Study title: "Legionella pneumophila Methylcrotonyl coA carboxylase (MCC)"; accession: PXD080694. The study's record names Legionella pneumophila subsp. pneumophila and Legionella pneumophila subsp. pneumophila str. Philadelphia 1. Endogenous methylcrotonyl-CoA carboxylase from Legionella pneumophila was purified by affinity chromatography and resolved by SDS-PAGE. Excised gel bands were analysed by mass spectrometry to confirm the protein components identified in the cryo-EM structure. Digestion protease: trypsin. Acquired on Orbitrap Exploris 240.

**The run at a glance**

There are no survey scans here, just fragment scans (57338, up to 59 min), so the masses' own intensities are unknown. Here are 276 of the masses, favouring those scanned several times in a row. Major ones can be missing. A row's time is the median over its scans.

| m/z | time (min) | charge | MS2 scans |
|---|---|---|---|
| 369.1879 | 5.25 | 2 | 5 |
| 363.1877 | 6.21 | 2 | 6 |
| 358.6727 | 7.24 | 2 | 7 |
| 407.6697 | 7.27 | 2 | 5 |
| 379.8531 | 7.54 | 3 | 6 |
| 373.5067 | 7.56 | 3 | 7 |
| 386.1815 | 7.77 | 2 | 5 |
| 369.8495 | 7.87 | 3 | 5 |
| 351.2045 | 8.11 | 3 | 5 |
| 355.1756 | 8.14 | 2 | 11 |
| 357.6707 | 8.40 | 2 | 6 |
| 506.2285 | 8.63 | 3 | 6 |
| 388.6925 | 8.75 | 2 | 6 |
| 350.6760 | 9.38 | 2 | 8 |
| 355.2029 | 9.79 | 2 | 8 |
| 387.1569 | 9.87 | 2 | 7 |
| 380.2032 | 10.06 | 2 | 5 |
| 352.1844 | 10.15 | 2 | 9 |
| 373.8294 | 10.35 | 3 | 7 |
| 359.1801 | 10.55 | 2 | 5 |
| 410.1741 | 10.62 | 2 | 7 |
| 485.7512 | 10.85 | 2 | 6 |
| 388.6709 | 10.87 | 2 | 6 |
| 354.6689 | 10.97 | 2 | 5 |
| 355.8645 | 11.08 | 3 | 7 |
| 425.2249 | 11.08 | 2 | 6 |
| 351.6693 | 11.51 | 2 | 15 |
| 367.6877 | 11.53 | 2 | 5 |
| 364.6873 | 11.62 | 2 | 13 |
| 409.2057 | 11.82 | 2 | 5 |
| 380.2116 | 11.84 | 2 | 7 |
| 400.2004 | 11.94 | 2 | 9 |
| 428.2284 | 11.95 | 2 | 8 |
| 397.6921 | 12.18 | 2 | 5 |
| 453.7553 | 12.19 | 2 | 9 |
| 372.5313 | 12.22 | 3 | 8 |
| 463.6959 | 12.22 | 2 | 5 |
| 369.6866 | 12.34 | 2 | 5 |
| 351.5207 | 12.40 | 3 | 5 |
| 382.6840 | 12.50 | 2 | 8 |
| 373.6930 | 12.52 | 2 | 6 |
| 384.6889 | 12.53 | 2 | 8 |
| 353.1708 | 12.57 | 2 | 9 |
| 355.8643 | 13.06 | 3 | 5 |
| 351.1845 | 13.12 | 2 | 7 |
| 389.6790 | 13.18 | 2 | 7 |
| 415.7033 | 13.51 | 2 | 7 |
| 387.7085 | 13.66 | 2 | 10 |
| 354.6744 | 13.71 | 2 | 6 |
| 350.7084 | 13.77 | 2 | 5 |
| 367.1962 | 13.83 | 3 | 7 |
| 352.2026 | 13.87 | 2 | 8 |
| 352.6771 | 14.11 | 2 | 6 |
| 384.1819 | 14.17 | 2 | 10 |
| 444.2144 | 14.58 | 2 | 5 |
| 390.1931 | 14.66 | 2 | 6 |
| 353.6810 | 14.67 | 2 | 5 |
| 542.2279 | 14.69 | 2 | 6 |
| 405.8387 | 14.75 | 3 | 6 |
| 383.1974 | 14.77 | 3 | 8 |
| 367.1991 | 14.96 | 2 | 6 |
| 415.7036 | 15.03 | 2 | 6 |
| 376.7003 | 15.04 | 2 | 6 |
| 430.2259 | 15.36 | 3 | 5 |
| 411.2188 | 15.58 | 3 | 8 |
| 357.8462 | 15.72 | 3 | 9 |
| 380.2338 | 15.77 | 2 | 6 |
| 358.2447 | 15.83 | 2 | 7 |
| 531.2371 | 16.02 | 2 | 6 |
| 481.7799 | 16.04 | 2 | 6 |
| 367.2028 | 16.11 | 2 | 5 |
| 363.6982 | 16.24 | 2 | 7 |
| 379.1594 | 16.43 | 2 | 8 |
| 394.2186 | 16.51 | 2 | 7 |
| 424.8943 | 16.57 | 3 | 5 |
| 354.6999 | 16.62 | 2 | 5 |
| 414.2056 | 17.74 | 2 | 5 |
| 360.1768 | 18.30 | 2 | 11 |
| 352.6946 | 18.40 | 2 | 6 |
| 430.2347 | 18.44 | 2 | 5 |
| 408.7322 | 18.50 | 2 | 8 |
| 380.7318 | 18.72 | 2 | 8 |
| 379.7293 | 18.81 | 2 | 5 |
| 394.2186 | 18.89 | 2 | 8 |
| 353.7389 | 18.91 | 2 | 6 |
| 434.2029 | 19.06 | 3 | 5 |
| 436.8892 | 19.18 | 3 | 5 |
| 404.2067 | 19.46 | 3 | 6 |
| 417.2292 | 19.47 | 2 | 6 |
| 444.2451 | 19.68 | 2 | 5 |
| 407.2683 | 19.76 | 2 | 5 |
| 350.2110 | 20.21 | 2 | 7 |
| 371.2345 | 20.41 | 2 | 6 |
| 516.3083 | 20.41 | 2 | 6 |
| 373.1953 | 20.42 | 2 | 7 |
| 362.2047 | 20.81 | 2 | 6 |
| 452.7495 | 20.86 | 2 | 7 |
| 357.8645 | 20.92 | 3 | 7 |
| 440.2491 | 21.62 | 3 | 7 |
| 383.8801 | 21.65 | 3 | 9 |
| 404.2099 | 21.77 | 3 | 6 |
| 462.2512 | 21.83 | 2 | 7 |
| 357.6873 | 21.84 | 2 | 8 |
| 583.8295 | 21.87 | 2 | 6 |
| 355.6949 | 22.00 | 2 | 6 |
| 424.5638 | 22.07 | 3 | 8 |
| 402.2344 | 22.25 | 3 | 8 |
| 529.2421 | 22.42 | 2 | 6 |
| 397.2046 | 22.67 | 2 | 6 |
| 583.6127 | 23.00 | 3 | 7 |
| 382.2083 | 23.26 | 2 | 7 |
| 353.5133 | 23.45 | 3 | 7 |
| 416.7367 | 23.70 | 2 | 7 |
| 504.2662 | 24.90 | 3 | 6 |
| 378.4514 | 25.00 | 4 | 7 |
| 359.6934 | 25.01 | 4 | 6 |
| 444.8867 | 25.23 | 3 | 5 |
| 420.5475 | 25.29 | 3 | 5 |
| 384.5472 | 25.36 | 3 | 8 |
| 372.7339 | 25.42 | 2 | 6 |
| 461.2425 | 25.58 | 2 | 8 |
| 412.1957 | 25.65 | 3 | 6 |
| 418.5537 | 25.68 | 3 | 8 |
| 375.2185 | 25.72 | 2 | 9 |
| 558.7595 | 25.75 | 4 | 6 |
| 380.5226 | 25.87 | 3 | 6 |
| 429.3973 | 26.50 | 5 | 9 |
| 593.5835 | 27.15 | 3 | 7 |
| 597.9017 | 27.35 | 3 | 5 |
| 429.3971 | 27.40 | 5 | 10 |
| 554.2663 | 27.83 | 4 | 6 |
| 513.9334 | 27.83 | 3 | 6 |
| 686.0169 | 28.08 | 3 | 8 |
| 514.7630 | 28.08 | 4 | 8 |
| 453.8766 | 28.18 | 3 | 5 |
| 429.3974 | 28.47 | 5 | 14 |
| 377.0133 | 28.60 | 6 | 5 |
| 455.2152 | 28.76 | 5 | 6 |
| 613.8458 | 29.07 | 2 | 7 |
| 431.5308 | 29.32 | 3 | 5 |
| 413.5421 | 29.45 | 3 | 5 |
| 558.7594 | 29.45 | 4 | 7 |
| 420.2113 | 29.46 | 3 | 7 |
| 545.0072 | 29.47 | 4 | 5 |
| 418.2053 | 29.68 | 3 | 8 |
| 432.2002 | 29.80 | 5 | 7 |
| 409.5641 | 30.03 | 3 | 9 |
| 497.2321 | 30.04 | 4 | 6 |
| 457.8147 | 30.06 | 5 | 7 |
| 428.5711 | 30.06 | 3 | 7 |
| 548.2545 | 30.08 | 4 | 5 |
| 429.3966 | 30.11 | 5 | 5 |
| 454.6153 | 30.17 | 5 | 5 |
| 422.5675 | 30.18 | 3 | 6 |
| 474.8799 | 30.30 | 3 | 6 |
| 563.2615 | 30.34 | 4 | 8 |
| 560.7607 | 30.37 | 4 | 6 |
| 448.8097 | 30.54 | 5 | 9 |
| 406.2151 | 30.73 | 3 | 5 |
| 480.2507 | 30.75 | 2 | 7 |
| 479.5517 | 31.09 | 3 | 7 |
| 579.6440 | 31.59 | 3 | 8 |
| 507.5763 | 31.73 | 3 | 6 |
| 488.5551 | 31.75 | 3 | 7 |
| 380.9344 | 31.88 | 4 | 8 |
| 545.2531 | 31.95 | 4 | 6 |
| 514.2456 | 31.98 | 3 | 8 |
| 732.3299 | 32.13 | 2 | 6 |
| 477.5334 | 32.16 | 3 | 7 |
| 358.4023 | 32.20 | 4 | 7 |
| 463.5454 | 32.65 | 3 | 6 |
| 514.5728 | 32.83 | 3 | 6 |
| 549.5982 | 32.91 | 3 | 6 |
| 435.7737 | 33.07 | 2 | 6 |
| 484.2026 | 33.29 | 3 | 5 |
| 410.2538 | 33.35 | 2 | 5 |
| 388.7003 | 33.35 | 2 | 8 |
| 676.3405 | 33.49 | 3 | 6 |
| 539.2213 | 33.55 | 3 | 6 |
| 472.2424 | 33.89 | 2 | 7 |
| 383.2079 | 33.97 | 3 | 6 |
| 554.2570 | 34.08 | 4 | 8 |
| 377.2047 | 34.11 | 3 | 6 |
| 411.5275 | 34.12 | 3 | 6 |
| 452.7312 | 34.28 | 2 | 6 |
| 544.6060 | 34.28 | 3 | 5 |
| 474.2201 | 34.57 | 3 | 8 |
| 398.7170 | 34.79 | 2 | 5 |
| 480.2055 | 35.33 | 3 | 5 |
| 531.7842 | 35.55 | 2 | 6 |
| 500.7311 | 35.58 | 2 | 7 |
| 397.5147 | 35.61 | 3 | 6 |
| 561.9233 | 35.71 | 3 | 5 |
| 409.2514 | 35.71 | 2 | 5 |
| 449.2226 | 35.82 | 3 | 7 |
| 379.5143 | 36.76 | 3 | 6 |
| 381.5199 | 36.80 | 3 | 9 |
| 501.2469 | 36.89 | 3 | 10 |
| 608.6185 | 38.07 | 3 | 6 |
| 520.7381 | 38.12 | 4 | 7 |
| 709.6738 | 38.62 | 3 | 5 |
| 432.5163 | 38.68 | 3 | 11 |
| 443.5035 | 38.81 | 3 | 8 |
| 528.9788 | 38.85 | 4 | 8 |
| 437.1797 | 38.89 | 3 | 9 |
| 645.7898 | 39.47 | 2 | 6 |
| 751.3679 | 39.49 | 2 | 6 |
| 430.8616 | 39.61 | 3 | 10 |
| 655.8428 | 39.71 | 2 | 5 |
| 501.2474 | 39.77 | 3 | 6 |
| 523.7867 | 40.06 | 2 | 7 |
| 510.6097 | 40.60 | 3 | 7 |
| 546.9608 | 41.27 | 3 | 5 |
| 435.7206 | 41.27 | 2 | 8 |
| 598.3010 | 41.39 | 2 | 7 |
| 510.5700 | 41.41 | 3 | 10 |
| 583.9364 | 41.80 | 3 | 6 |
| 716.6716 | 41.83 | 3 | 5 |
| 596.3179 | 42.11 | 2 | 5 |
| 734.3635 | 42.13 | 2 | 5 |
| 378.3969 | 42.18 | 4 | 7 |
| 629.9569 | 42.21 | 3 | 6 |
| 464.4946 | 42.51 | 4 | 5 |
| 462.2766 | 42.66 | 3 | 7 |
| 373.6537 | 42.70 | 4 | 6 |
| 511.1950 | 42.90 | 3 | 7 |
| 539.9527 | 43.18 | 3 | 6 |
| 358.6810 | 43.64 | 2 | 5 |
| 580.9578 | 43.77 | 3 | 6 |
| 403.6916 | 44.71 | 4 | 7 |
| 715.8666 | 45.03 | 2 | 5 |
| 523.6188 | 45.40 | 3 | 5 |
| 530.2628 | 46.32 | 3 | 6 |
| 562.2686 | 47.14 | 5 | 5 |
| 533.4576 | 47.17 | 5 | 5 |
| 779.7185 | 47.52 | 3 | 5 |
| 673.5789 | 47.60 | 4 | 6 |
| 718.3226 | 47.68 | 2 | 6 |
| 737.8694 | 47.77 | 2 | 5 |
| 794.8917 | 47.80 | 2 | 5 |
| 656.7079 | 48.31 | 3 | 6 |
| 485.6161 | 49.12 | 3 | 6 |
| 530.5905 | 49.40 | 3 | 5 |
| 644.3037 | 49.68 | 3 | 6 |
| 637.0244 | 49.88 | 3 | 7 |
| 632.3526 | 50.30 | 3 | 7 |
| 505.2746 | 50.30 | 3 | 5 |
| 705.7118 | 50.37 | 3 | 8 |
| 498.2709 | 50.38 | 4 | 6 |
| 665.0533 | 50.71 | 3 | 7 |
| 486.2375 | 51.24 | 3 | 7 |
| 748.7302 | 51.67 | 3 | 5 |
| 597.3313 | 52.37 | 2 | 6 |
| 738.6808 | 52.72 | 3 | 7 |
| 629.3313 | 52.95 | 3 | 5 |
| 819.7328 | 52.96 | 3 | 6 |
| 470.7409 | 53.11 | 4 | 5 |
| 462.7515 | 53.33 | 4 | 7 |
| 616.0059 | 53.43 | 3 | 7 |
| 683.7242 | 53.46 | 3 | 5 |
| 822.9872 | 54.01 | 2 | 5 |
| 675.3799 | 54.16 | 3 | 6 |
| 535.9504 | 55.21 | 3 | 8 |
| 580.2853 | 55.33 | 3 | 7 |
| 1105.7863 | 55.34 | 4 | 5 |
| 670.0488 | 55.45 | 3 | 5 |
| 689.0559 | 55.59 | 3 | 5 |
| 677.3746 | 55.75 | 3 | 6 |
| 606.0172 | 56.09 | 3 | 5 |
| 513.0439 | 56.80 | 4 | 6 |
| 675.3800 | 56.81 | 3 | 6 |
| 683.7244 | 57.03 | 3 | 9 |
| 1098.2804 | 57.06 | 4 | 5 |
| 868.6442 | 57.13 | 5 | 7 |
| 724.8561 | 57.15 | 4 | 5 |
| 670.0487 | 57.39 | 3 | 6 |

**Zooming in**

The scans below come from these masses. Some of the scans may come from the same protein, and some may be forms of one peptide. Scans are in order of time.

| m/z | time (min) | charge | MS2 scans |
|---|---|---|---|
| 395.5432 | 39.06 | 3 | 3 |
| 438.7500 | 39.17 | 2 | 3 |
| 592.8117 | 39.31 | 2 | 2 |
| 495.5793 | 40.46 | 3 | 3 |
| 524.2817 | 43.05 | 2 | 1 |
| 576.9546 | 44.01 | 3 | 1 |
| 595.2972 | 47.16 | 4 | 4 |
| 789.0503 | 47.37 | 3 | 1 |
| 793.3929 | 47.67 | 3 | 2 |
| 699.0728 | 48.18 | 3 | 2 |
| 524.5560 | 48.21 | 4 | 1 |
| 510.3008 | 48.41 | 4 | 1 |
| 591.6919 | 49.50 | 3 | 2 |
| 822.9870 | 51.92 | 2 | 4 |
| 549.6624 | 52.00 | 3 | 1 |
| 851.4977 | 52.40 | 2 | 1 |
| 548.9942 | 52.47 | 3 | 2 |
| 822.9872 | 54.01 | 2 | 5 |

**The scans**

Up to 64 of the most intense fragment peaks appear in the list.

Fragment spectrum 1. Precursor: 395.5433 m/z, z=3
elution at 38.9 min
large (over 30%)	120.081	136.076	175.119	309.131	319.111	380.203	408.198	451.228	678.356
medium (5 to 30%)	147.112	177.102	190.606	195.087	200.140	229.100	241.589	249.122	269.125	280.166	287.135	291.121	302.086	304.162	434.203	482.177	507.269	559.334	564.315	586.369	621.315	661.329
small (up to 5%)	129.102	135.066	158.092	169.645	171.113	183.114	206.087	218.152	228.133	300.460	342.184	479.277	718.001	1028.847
Candidate: HGNVVNLFER 0.99
Fragment matches:
120.081 → imm. F
158.092 → y1-NH3
175.119 → y1
195.087 → b2
200.140 → internal-NL-CO
228.133 → internal-NL
287.135 → y2-NH3
291.121 → b3-H2O
304.162 → y2
309.131 → b3
380.203 → a4
408.198 → b4
434.203 → y3-NH3
451.228 → y3
507.269 → b5
564.315 → y4
621.315 → b6
661.329 → y5-NH3
678.356 → y5

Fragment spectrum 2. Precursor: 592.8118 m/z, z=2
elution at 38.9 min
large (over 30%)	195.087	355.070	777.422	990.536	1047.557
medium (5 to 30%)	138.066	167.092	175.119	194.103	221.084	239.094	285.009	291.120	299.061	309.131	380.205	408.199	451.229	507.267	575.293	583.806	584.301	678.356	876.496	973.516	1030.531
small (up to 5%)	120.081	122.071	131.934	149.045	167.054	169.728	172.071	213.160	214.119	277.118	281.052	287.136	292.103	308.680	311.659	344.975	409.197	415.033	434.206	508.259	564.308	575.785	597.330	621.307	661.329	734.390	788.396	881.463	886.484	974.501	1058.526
The same neutral mass as scan 1, in a different charge state and at about the same time. The peaks in common include scan 1's b3, b4, b5, b6, y1, y3, y4 and y5.
Candidate: HGNVVNLFER 0.99
Fragment matches:
120.081 → imm. F
167.092 → a2
172.071 → internal-GN
175.119 → y1
195.087 → b2
214.119 → internal-NV
277.118 → internal-FE
287.136 → y2-NH3
291.120 → b3-H2O
292.103 → b3-NH3
309.131 → b3
380.205 → a4
408.199 → b4
434.206 → y3-NH3
451.229 → y3
507.267 → b5
564.308 → y4
583.806 → prec-H2O(2+)
584.301 → prec-NH3(2+)
621.307 → b6
661.329 → y5-NH3
678.356 → y5
734.390 → b7
777.422 → y6
876.496 → y7
881.463 → b8
973.516 → y8-NH3
990.536 → y8
1030.531 → y9-NH3
1047.557 → y9

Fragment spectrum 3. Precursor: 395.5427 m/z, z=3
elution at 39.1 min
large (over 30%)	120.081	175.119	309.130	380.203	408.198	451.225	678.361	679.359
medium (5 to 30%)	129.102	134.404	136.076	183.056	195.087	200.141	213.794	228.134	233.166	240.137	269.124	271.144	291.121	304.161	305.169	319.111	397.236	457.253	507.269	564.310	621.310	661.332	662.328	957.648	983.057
Same precursor as scan 1 and at about the same time. The peaks in common include scan 1's b4, b5, b6, y1, y2, y3, y4 and y5.
Candidate: HGNVVNLFER 0.99
Fragment matches:
120.081 → imm. F
175.119 → y1
195.087 → b2
200.141 → internal-NL-CO
228.134 → internal-NL
291.121 → b3-H2O
304.161 → y2
309.130 → b3
380.203 → a4
408.198 → b4
451.225 → y3
507.269 → b5
564.310 → y4
621.310 → b6
661.332 → y5-NH3
678.361 → y5

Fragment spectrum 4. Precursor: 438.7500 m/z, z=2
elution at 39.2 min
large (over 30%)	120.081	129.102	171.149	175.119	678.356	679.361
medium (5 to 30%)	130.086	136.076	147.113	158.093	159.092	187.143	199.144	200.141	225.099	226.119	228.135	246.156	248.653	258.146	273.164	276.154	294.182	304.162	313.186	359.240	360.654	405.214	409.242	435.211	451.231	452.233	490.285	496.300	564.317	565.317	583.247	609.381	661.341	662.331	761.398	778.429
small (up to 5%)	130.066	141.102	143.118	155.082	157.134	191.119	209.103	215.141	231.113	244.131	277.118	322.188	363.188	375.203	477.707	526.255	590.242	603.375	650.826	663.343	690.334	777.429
Relative to scan 3, this peptide measures about 308.12 Da lighter. Shared peaks include scan 3's y1, y2, y3, y4 and y5. Moved by the same mass: that scan's b5 to 199.144 (b2 here), b6 to 313.186 (b3 here).
Candidate: VVNLFER 0.99
Fragment matches:
120.081 → imm. F
158.093 → y1-NH3
171.149 → a2
175.119 → y1
199.144 → b2
304.162 → y2
313.186 → b3
375.203 → internal-NLF
409.242 → b4-NH3
451.231 → y3
564.317 → y4
678.356 → y5
777.429 → y6

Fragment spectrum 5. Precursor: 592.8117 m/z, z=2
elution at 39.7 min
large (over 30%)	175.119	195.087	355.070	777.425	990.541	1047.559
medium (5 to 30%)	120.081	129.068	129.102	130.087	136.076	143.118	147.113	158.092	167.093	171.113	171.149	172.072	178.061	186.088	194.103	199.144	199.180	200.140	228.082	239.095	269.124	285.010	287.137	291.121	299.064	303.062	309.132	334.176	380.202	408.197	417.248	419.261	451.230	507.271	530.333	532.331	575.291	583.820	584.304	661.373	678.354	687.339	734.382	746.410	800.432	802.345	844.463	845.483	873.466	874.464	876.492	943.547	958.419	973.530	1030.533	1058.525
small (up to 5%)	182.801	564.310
Same precursor as scan 2. The peaks in common include that scan's y1, y3, y4, y5, y6, y7, y8 and y9.
Candidate: HGNVVNLFER 0.99
Fragment matches:
120.081 → imm. F
158.092 → y1-NH3
167.093 → a2
171.149 → internal-VV-CO
172.072 → internal-GN
175.119 → y1
195.087 → b2
199.144 → internal-VV
287.137 → y2-NH3
291.121 → b3-H2O
309.132 → b3
380.202 → a4
408.197 → b4
451.230 → y3
507.271 → b5
564.310 → y4
584.304 → prec-NH3(2+)
678.354 → y5
734.382 → b7
777.425 → y6
876.492 → y7
990.541 → y8
1030.533 → y9-NH3
1047.559 → y9

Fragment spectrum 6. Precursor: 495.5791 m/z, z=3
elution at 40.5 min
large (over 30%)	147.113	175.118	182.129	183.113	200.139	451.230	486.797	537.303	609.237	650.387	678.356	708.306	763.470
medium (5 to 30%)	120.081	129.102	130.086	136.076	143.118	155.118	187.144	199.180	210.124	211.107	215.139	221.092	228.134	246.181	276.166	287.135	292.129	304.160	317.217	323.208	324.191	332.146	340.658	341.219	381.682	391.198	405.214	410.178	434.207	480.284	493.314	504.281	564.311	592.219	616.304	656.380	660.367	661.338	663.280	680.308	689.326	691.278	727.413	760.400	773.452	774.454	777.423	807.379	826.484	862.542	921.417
Against scan 2, the neutral mass is about 300.11 Da heavier. Recurring here: scan 2's y1, y3, y4, y5 and y6. Moved by the same mass: that scan's b3 to 609.237 (b6 here), b4 to 708.306 (b7 here), b5 to 807.379 (b8 here), b6 to 921.417 (b9 here).
Candidate: ADNHGNVVNLFER 0.99
Fragment matches:
120.081 → imm. F
175.118 → y1
287.135 → y2-NH3
304.160 → y2
434.207 → y3-NH3
451.230 → y3
564.311 → y4
609.237 → b6
678.356 → y5
680.308 → a7
691.278 → b7-NH3
708.306 → b7
760.400 → y6-NH3
777.423 → y6
807.379 → b8
921.417 → b9

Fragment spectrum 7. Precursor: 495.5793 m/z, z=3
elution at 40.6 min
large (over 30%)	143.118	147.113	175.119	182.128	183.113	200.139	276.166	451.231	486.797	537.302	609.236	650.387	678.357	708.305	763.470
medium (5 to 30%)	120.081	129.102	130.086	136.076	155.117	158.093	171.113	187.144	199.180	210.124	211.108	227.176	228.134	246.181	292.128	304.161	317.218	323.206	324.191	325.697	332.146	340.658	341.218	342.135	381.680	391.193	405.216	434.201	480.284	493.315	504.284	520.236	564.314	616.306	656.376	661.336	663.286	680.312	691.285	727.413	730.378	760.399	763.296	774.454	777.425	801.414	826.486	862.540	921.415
Same precursor as scan 6 and at about the same time. Shared peaks include that scan's b7, b9, y1, y2, y3, y4, y5 and y6.
Candidate: ADNHGNVVNLFER 0.99
Fragment matches:
120.081 → imm. F
158.093 → y1-NH3
175.119 → y1
304.161 → y2
434.201 → y3-NH3
451.231 → y3
564.314 → y4
609.236 → b6
661.336 → y5-NH3
678.357 → y5
680.312 → a7
691.285 → b7-NH3
708.305 → b7
760.399 → y6-NH3
777.425 → y6
921.415 → b9

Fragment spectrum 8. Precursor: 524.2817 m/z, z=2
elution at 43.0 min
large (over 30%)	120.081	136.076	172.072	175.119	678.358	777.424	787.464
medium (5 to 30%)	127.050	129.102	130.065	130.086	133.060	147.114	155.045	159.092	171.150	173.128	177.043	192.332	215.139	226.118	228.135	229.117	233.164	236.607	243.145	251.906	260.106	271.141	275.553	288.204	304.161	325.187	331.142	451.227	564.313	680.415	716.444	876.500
Compared with scan 3, this peptide measures about 137.06 Da lighter. Recurring here: that scan's y1, y2, y3, y4 and y5. Moved by the same mass: that scan's b3 to 172.072 (b2 here), b4 to 271.141 (b3 here).
Candidate: GNVVNLFER 0.99
Fragment matches:
120.081 → imm. F
155.045 → b2-NH3
172.072 → b2
175.119 → y1
228.135 → internal-NL
243.145 → a3
271.141 → b3
304.161 → y2
451.227 → y3
564.313 → y4
678.358 → y5
777.424 → y6
876.500 → y7

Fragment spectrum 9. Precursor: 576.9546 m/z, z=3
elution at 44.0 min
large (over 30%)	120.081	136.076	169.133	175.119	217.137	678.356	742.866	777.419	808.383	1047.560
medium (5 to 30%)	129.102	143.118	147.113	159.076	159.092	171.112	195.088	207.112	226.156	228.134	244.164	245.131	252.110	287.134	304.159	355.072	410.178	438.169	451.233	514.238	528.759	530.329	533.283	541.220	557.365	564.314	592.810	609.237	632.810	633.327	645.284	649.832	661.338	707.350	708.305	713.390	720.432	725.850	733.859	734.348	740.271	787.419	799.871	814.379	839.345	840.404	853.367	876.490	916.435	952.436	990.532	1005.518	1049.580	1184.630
Relative to scan 7, this peptide measures about 244.13 Da heavier. Recurring here: that scan's y1, y2, y3, y4, y5 and y6. Shifted by that mass: that scan's b6 to 853.367 (b8 here), b7 to 952.436 (b9 here).
Candidate: IMADNHGNVVNLFER 0.99
Fragment matches:
120.081 → imm. F
175.119 → y1
195.088 → internal-HG
217.137 → a2
228.134 → internal-NL
245.131 → b2
252.110 → internal-NH
287.134 → y2-NH3
304.159 → y2
438.169 → internal-ADNH
451.233 → y3
564.314 → y4
592.810 → y10(2+)
649.832 → y11(2+)
661.338 → y5-NH3
678.356 → y5
707.350 → y12(2+)
733.859 → y13-H2O(2+)
734.348 → y13-NH3(2+)
742.866 → y13(2+)
777.419 → y6
799.871 → y14-NH3(2+)
808.383 → y14(2+)
853.367 → b8
876.490 → y7
952.436 → b9
990.532 → y8
1047.560 → y9
1184.630 → y10

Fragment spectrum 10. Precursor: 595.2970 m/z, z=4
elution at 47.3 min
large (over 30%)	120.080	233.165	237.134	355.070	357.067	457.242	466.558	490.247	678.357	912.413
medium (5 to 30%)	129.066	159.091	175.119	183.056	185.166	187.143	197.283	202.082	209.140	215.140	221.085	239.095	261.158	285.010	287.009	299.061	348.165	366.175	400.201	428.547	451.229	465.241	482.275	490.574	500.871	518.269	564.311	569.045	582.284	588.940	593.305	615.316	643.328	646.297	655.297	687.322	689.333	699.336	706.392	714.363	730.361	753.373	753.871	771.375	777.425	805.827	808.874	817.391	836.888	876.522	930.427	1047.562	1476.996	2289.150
Candidate: HVEVQIMADNH(cam)GNVVNLFER 0.50; else HVEVQIMAD(cam)NHGNVVNLFER 0.25
Positional isomers that this scan does not fully resolve.
Fragment matches, assuming the first:
120.080 → imm. F
175.119 → y1
209.140 → a2
237.134 → b2
348.165 → b3-H2O
366.175 → b3
451.229 → y3
465.241 → b4
564.311 → y4
593.305 → b5
643.328 → b17(3+)
678.357 → y5
706.392 → b6
771.375 → y13(2+)
777.425 → y6
836.888 → y14(2+)
1047.562 → y9

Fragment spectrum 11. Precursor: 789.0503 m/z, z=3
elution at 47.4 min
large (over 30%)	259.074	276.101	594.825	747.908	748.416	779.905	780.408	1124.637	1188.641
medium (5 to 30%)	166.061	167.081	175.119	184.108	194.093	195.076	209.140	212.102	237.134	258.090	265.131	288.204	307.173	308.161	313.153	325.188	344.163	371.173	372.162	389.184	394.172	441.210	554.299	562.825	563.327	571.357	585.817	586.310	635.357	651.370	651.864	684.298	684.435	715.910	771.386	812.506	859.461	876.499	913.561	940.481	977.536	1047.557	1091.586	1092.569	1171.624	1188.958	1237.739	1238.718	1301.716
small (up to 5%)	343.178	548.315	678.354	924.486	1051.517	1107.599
Candidate: (fo)-HVEVQIM(ox)ADNHGNVVNLFER 0.35
Fragment matches:
166.061 → b1
175.119 → y1
237.134 → a2
265.131 → b2
394.172 → b3
441.210 → b7(2+)
678.354 → y5
859.461 → y7-NH3
876.499 → y7
1047.557 → y9

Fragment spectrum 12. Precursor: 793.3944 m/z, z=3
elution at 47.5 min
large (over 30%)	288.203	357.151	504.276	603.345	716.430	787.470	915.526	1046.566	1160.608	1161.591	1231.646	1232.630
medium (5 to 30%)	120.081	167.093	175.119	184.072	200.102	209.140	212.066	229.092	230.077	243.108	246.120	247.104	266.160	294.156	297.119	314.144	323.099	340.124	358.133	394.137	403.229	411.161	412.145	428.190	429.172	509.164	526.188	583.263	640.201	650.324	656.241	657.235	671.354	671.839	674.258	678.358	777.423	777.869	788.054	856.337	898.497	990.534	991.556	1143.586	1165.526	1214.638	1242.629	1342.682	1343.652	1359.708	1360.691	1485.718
Candidate: (cam)-HVEVQIMADNHGNVVNLFER 0.20; else H(cam)VEVQIMADNHGNVVNLFER 0.15
Positional isomers that this scan does not fully resolve.
Fragment matches, assuming the first:
120.081 → imm. F
167.093 → a1
175.119 → y1
266.160 → a2
294.156 → b2
650.324 → b5
678.358 → y5
777.423 → y6
990.534 → y8

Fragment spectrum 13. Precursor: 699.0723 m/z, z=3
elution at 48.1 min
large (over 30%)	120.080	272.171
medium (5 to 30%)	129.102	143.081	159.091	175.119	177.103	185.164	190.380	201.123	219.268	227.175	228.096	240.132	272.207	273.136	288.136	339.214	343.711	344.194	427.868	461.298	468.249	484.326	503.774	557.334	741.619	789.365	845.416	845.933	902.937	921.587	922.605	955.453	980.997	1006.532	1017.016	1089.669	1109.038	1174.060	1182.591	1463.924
Candidate: HQK(cam)IIEEAPAPNLLPVLR 0.10; else (cam)-HQKIIEEAPAPNLLPVLR 0.10; else H(cam)QKIIEEAPAPNLLPVLR 0.10
Positional isomers that this scan does not fully resolve.
Fragment matches, assuming the first:
175.119 → y1
339.214 → b5(2+)
461.298 → y8(2+)
468.249 → b7(2+)
484.326 → y4
503.774 → b8(2+)
921.587 → y8
1006.532 → b8
1089.669 → y10

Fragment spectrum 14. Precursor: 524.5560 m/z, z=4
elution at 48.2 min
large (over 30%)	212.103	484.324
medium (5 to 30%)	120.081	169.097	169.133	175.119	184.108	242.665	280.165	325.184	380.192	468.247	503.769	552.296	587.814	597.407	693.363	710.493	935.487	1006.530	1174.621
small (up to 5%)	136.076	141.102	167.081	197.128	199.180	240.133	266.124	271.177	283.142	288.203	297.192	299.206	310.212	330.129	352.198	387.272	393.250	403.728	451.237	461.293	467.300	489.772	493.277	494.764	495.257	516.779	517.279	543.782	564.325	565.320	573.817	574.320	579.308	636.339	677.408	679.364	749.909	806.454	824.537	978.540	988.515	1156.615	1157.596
Candidate: HQK(cam)IIEEAPAPNLLPVLR 0.80; else (cam)-HQKIIEEAPAPNLLPVLR 0.05
Positional isomers that this scan does not fully resolve.
Fragment matches, assuming the first:
141.102 → internal-AP-CO
169.097 → internal-AP
169.133 → internal-PV-CO
175.119 → y1
184.108 → internal-PN-CO
197.128 → internal-PV
212.103 → internal-PN
240.133 → internal-APA
242.665 → y4(2+)
266.124 → b2
271.177 → y2-NH3
283.142 → internal-APN
288.203 → y2
299.206 → y5(2+)
310.212 → internal-LPV
330.129 → internal-EEA
380.192 → internal-PAPN
387.272 → y3
403.728 → b6(2+)
451.237 → b3
461.293 → y8(2+)
467.300 → y4-NH3
468.247 → b7(2+)
484.324 → y4
493.277 → internal-PAPNL
494.764 → b8-H2O(2+)
495.257 → b8-NH3(2+)
503.769 → b8(2+)
543.782 → b9-NH3(2+)
552.296 → b9(2+)
564.325 → b4
587.814 → b10(2+)
597.407 → y5
636.339 → b11(2+)
677.408 → b5
693.363 → b12(2+)
710.493 → y6
749.909 → b13(2+)
806.454 → b6
824.537 → y7
935.487 → b7
978.540 → a8
988.515 → b8-H2O
1006.530 → b8
1156.615 → b10-H2O
1157.596 → b10-NH3
1174.621 → b10

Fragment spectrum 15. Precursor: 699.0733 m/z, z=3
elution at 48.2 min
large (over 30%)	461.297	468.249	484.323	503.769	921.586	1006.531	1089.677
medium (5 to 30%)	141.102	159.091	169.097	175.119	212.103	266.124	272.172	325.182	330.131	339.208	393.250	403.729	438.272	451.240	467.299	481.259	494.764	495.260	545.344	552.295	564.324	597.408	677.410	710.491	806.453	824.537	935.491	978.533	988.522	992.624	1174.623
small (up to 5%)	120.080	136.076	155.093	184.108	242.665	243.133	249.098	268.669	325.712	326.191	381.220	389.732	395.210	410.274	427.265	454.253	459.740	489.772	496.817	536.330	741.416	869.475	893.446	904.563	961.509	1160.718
Candidate: HQK(cam)IIEEAPAPNLLPVLR 0.85
Fragment matches:
141.102 → internal-AP-CO
169.097 → internal-AP
175.119 → y1
184.108 → internal-PN-CO
212.103 → internal-PN
242.665 → y4(2+)
243.133 → internal-IE
249.098 → b2-NH3
266.124 → b2
330.131 → internal-EEA
339.208 → b5(2+)
403.729 → b6(2+)
427.265 → internal-QK(cam)I
438.272 → internal-PNLL
451.240 → b3
459.740 → b7-NH3(2+)
461.297 → y8(2+)
467.299 → y4-NH3
468.249 → b7(2+)
484.323 → y4
494.764 → b8-H2O(2+)
495.260 → b8-NH3(2+)
496.817 → y9(2+)
503.769 → b8(2+)
536.330 → a4
545.344 → y10(2+)
552.295 → b9(2+)
564.324 → b4
597.408 → y5
677.410 → b5
710.491 → y6
806.453 → b6
824.537 → y7
904.563 → y8-NH3
921.586 → y8
935.491 → b7
978.533 → a8
988.522 → b8-H2O
992.624 → y9
1006.531 → b8
1089.677 → y10
1160.718 → y11
1174.623 → b10

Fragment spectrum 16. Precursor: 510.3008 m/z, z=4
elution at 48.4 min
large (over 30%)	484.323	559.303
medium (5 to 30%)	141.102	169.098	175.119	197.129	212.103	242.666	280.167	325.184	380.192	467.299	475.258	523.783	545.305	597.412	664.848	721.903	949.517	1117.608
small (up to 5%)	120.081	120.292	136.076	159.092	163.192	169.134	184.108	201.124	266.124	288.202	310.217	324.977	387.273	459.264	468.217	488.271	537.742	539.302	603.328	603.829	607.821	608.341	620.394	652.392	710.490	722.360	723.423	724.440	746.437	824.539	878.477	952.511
Relative to scan 15, the neutral mass is about 57.02 Da lighter. Shared peaks include scan 15's b2, y1, y4, y4(2+), y5, y6 and y7. Moved by the same mass, divided by the ion's charge: that scan's b5 to 620.394, b7 to 878.477, b8 to 949.517, b8(2+) to 475.258, b9(2+) to 523.783.
Candidate: HQKIIEEAPAPNLLPVLR 0.99
Fragment matches:
141.102 → internal-AP-CO
169.098 → internal-AP
169.134 → internal-PV-CO
175.119 → y1
184.108 → internal-PN-CO
197.129 → internal-PV
212.103 → internal-PN
242.666 → y4(2+)
266.124 → b2
288.202 → y2
325.184 → internal-PNL
380.192 → internal-PAPN
387.273 → y3
467.299 → y4-NH3
475.258 → b8(2+)
484.323 → y4
523.783 → b9(2+)
559.303 → b10(2+)
597.412 → y5
607.821 → b11(2+)
620.394 → b5
664.848 → b12(2+)
710.490 → y6
824.539 → y7
878.477 → b7
949.517 → b8
1117.608 → b10

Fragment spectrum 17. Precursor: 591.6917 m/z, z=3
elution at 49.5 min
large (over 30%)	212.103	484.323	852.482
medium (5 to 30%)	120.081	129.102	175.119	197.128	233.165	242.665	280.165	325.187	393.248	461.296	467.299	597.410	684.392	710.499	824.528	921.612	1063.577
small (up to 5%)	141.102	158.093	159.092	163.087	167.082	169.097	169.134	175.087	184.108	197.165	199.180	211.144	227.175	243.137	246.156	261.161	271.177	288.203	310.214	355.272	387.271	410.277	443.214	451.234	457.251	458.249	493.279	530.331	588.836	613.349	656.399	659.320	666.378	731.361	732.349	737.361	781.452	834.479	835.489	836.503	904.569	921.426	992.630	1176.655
Against scan 16, the neutral mass is about 265.12 Da lighter. Shared peaks include that scan's y1, y2, y3, y4, y4(2+), y5, y6 and y7. Shifted by that mass: scan 16's b5 to 355.272 (b3 here), b7 to 613.349 (b5 here), b8 to 684.392 (b6 here), b10 to 852.482 (b8 here).
Candidate: KIIEEAPAPNLLPVLR 0.99
Fragment matches:
141.102 → internal-AP-CO
158.093 → y1-NH3
169.097 → internal-AP
169.134 → b3-H2O(2+)
175.119 → y1
184.108 → internal-PN-CO
197.128 → internal-PV
199.180 → internal-II-CO
211.144 → internal-LP
212.103 → internal-PN
227.175 → internal-II
242.665 → y4(2+)
271.177 → y2-NH3
288.203 → y2
310.214 → internal-LPV
325.187 → internal-PNL
355.272 → b3
387.271 → y3
443.214 → internal-IEEA
461.296 → y8(2+)
467.299 → y4-NH3
484.323 → y4
493.279 → internal-PAPNL
588.836 → b11(2+)
597.410 → y5
613.349 → b5
656.399 → a6
666.378 → b6-H2O
684.392 → b6
710.499 → y6
781.452 → b7
824.528 → y7
834.479 → b8-H2O
852.482 → b8
904.569 → y8-NH3
992.630 → y9
1063.577 → b10
1176.655 → b11

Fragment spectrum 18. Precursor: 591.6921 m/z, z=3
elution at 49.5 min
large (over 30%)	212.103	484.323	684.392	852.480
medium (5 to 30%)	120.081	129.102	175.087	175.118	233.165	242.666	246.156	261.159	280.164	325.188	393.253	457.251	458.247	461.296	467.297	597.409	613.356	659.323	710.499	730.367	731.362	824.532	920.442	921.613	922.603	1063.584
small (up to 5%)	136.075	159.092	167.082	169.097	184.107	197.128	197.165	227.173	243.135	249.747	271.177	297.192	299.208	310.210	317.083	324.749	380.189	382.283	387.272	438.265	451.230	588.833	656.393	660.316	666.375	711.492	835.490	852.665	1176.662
Same precursor as scan 17 and at about the same time. The peaks in common include scan 17's y1, y3, y4, y4(2+), y5, y6, y7 and y8(2+).
Candidate: KIIEEAPAPNLLPVLR 0.99
Fragment matches:
169.097 → internal-AP
175.118 → y1
184.107 → internal-PN-CO
197.128 → internal-PV
212.103 → internal-PN
227.173 → internal-II
242.666 → y4(2+)
243.135 → internal-IE
271.177 → y2-NH3
299.208 → y5(2+)
310.210 → internal-LPV
325.188 → internal-PNL
387.272 → y3
461.296 → y8(2+)
467.297 → y4-NH3
484.323 → y4
588.833 → b11(2+)
597.409 → y5
613.356 → b5
656.393 → a6
666.375 → b6-H2O
684.392 → b6
710.499 → y6
824.532 → y7
852.480 → b8
1063.584 → b10
1176.662 → b11

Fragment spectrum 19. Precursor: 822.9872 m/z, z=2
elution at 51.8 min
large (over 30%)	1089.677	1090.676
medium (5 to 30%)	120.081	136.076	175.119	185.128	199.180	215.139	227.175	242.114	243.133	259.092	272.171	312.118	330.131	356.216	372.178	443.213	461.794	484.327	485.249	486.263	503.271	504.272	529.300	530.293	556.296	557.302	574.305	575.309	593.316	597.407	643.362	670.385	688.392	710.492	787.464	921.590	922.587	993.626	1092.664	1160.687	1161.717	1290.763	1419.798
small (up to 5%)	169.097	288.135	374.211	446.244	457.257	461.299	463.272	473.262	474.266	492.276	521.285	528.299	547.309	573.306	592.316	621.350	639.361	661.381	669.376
Relative to scan 17, this peptide measures about 128.09 Da lighter. Shared peaks include scan 17's y1, y4, y5, y6 and y8(2+). Moved by the same mass: that scan's b3 to 227.175 (b2 here), b6 to 556.296 (b5 here).
Candidate: IIEEAPAPNLLPVLR 0.99
Fragment matches:
175.119 → y1
199.180 → a2
227.175 → b2
312.118 → internal-EEA-H2O
330.131 → internal-EEA
356.216 → b3
372.178 → internal-IEE
443.213 → internal-IEEA
461.299 → y8(2+)
484.327 → y4
528.299 → a5
556.296 → b5
597.407 → y5
710.492 → y6
921.590 → y8
1089.677 → y10

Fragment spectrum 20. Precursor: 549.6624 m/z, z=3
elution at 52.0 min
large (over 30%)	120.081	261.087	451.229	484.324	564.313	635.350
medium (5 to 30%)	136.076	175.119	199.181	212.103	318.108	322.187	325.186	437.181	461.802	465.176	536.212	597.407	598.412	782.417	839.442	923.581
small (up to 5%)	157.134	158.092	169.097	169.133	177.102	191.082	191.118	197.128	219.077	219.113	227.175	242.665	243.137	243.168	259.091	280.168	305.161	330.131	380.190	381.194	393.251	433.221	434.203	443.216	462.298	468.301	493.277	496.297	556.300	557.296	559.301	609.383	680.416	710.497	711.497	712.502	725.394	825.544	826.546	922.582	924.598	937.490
Candidate: IIEEAPAPNLLPVLR isolated at M+2 0.65
Fragment matches:
158.092 → y1-NH3
175.119 → y1
199.181 → a2
227.175 → b2
242.665 → y4(2+)
325.186 → internal-PNL
330.131 → internal-EEA
380.190 → internal-PAPN
443.216 → internal-IEEA
484.324 → y4
493.277 → internal-PAPNL
556.300 → b5
597.407 → y5
598.412 → y5+i
710.497 → y6
711.497 → y6+i
712.502 → y6+2i

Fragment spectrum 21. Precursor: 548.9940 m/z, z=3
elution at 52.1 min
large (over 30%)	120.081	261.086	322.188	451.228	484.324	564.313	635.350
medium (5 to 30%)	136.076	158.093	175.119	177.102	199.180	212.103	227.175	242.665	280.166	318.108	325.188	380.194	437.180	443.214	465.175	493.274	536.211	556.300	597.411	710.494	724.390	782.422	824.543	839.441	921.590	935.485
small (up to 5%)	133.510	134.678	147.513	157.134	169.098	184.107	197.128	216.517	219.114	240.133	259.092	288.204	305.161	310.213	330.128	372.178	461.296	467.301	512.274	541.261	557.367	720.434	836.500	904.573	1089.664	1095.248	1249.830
Same neutral mass as scan 19, in a different charge state and at about the same time. The peaks in common include that scan's b5, y1, y4, y5, y6, y8, y8(2+) and y10.
Candidate: IIEEAPAPNLLPVLR 0.99
Fragment matches:
158.093 → y1-NH3
175.119 → y1
199.180 → a2
227.175 → b2
240.133 → internal-APA
242.665 → y4(2+)
288.204 → y2
310.213 → internal-LPV
325.188 → internal-PNL
330.128 → internal-EEA
372.178 → internal-IEE
380.194 → internal-PAPN
443.214 → internal-IEEA
461.296 → y8(2+)
467.301 → y4-NH3
484.324 → y4
556.300 → b5
597.411 → y5
635.350 → b6-H2O
710.494 → y6
724.390 → b7
824.543 → y7
904.573 → y8-NH3
921.590 → y8
935.485 → b9
1089.664 → y10

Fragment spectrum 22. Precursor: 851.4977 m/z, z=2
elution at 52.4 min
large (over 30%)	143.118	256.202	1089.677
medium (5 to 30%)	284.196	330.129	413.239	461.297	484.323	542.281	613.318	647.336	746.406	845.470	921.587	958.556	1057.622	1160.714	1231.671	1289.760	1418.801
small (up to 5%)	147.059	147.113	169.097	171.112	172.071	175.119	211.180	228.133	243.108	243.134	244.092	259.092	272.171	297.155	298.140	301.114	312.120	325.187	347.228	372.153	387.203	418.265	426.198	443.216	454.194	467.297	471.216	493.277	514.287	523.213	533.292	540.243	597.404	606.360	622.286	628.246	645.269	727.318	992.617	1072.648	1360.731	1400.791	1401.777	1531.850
Against scan 21, the neutral mass is about 57.02 Da heavier. Shared peaks include that scan's y1, y4, y5, y8, y8(2+) and y10. Shifted by that mass: scan 21's b2 to 284.196, b5 to 613.318.
Candidate: (cam)-IIEEAPAPNLLPVLR 0.85
Fragment matches:
143.118 → a1
169.097 → internal-AP
171.112 → b1
175.119 → y1
228.133 → internal-NL
243.134 → internal-IE
256.202 → a2
259.092 → internal-EE
284.196 → b2
298.140 → internal-EAP
312.120 → internal-EEA-H2O
325.187 → internal-PNL
330.129 → internal-EEA
413.239 → b3
443.216 → internal-IEEA
461.297 → y8(2+)
467.297 → y4-NH3
484.323 → y4
493.277 → internal-PAPNL
514.287 → a4
542.281 → b4
597.404 → y5
606.360 → internal-PAPNLL
613.318 → b5
921.587 → y8
992.617 → y9
1072.648 → y10-NH3
1089.677 → y10
1160.714 → y11
1289.760 → y12
1400.791 → y13-H2O
1401.777 → y13-NH3
1418.801 → y13

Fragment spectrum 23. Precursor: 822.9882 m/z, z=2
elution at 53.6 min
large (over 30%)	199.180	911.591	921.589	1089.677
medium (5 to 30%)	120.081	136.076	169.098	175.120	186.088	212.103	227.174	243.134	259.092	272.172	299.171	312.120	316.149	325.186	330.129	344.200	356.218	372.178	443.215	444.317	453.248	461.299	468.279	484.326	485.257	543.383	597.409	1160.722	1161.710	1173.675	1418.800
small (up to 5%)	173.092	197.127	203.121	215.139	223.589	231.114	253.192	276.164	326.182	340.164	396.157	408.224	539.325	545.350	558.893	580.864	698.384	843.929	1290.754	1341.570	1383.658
Same neutral mass as scan 21, at another charge, but 2 min later. Recurring here: scan 21's b2, y1, y4, y5, y8, y8(2+) and y10.
Candidate: IIEEAPAPNLLPVLR 0.99
Fragment matches:
169.098 → internal-AP
175.120 → y1
197.127 → internal-PV
199.180 → a2
212.103 → internal-PN
215.139 → internal-IE-CO
227.174 → b2
243.134 → internal-IE
259.092 → internal-EE
312.120 → internal-EEA-H2O
325.186 → internal-PNL
330.129 → internal-EEA
356.218 → b3
372.178 → internal-IEE
443.215 → internal-IEEA
461.299 → y8(2+)
484.326 → y4
485.257 → b4
545.350 → y10(2+)
580.864 → y11(2+)
597.409 → y5
921.589 → y8
1089.677 → y10
1160.722 → y11
1418.800 → y13

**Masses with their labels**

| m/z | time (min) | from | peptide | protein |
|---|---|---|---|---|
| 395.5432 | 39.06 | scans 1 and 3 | HGNVVNLFER | Biotin carboxylase (Q5ZUG9) |
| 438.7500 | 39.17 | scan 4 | VVNLFER | Biotin carboxylase (Q5ZUG9) |
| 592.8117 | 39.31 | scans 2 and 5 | HGNVVNLFER | Biotin carboxylase (Q5ZUG9) |
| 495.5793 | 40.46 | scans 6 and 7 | ADNHGNVVNLFER | Biotin carboxylase (Q5ZUG9) |
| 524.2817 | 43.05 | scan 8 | GNVVNLFER | Biotin carboxylase (Q5ZUG9) |
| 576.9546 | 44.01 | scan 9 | IMADNHGNVVNLFER | Biotin carboxylase (Q5ZUG9) |
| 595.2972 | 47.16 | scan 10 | HVEVQIMADNH(cam)GNVVNLFER (only a guess) | Biotin carboxylase (Q5ZUG9), if the peptide is right |
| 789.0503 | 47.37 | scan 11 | (fo)-HVEVQIM(ox)ADNHGNVVNLFER (only a guess) | Biotin carboxylase (Q5ZUG9), if the peptide is right |
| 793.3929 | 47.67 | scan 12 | (cam)-HVEVQIMADNHGNVVNLFER (only a guess) | Biotin carboxylase (Q5ZUG9), if the peptide is right |
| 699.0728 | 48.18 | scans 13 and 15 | HQK(cam)IIEEAPAPNLLPVLR | Biotin carboxylase (Q5ZUG9) |
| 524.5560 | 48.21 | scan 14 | HQK(cam)IIEEAPAPNLLPVLR (site uncertain) | Biotin carboxylase (Q5ZUG9) |
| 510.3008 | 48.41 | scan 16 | HQKIIEEAPAPNLLPVLR | Biotin carboxylase (Q5ZUG9) |
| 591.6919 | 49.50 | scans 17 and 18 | KIIEEAPAPNLLPVLR | Biotin carboxylase (Q5ZUG9) |
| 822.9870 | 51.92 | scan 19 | IIEEAPAPNLLPVLR | Biotin carboxylase (Q5ZUG9) |
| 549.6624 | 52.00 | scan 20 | IIEEAPAPNLLPVLR isolated at M+2 (uncertain) | Biotin carboxylase (Q5ZUG9), if the peptide is right |
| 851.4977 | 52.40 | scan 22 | (cam)-IIEEAPAPNLLPVLR | Biotin carboxylase (Q5ZUG9) |
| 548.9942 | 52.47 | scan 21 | IIEEAPAPNLLPVLR | Biotin carboxylase (Q5ZUG9) |
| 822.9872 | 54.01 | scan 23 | IIEEAPAPNLLPVLR | Biotin carboxylase (Q5ZUG9) |

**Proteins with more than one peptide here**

- Scans 1, 2, 3, 4, 5, 6, 7, 8, 9, 14, 15, 16, 17, 18, 19, 21, 22 and 23: 8 peptides of Biotin carboxylase (lpg1829, Q5ZUG9). These scans cover residues 236-250 and 258-275 of its 677 residues. Scans 10, 11, 12, 13 and 20 may belong here too.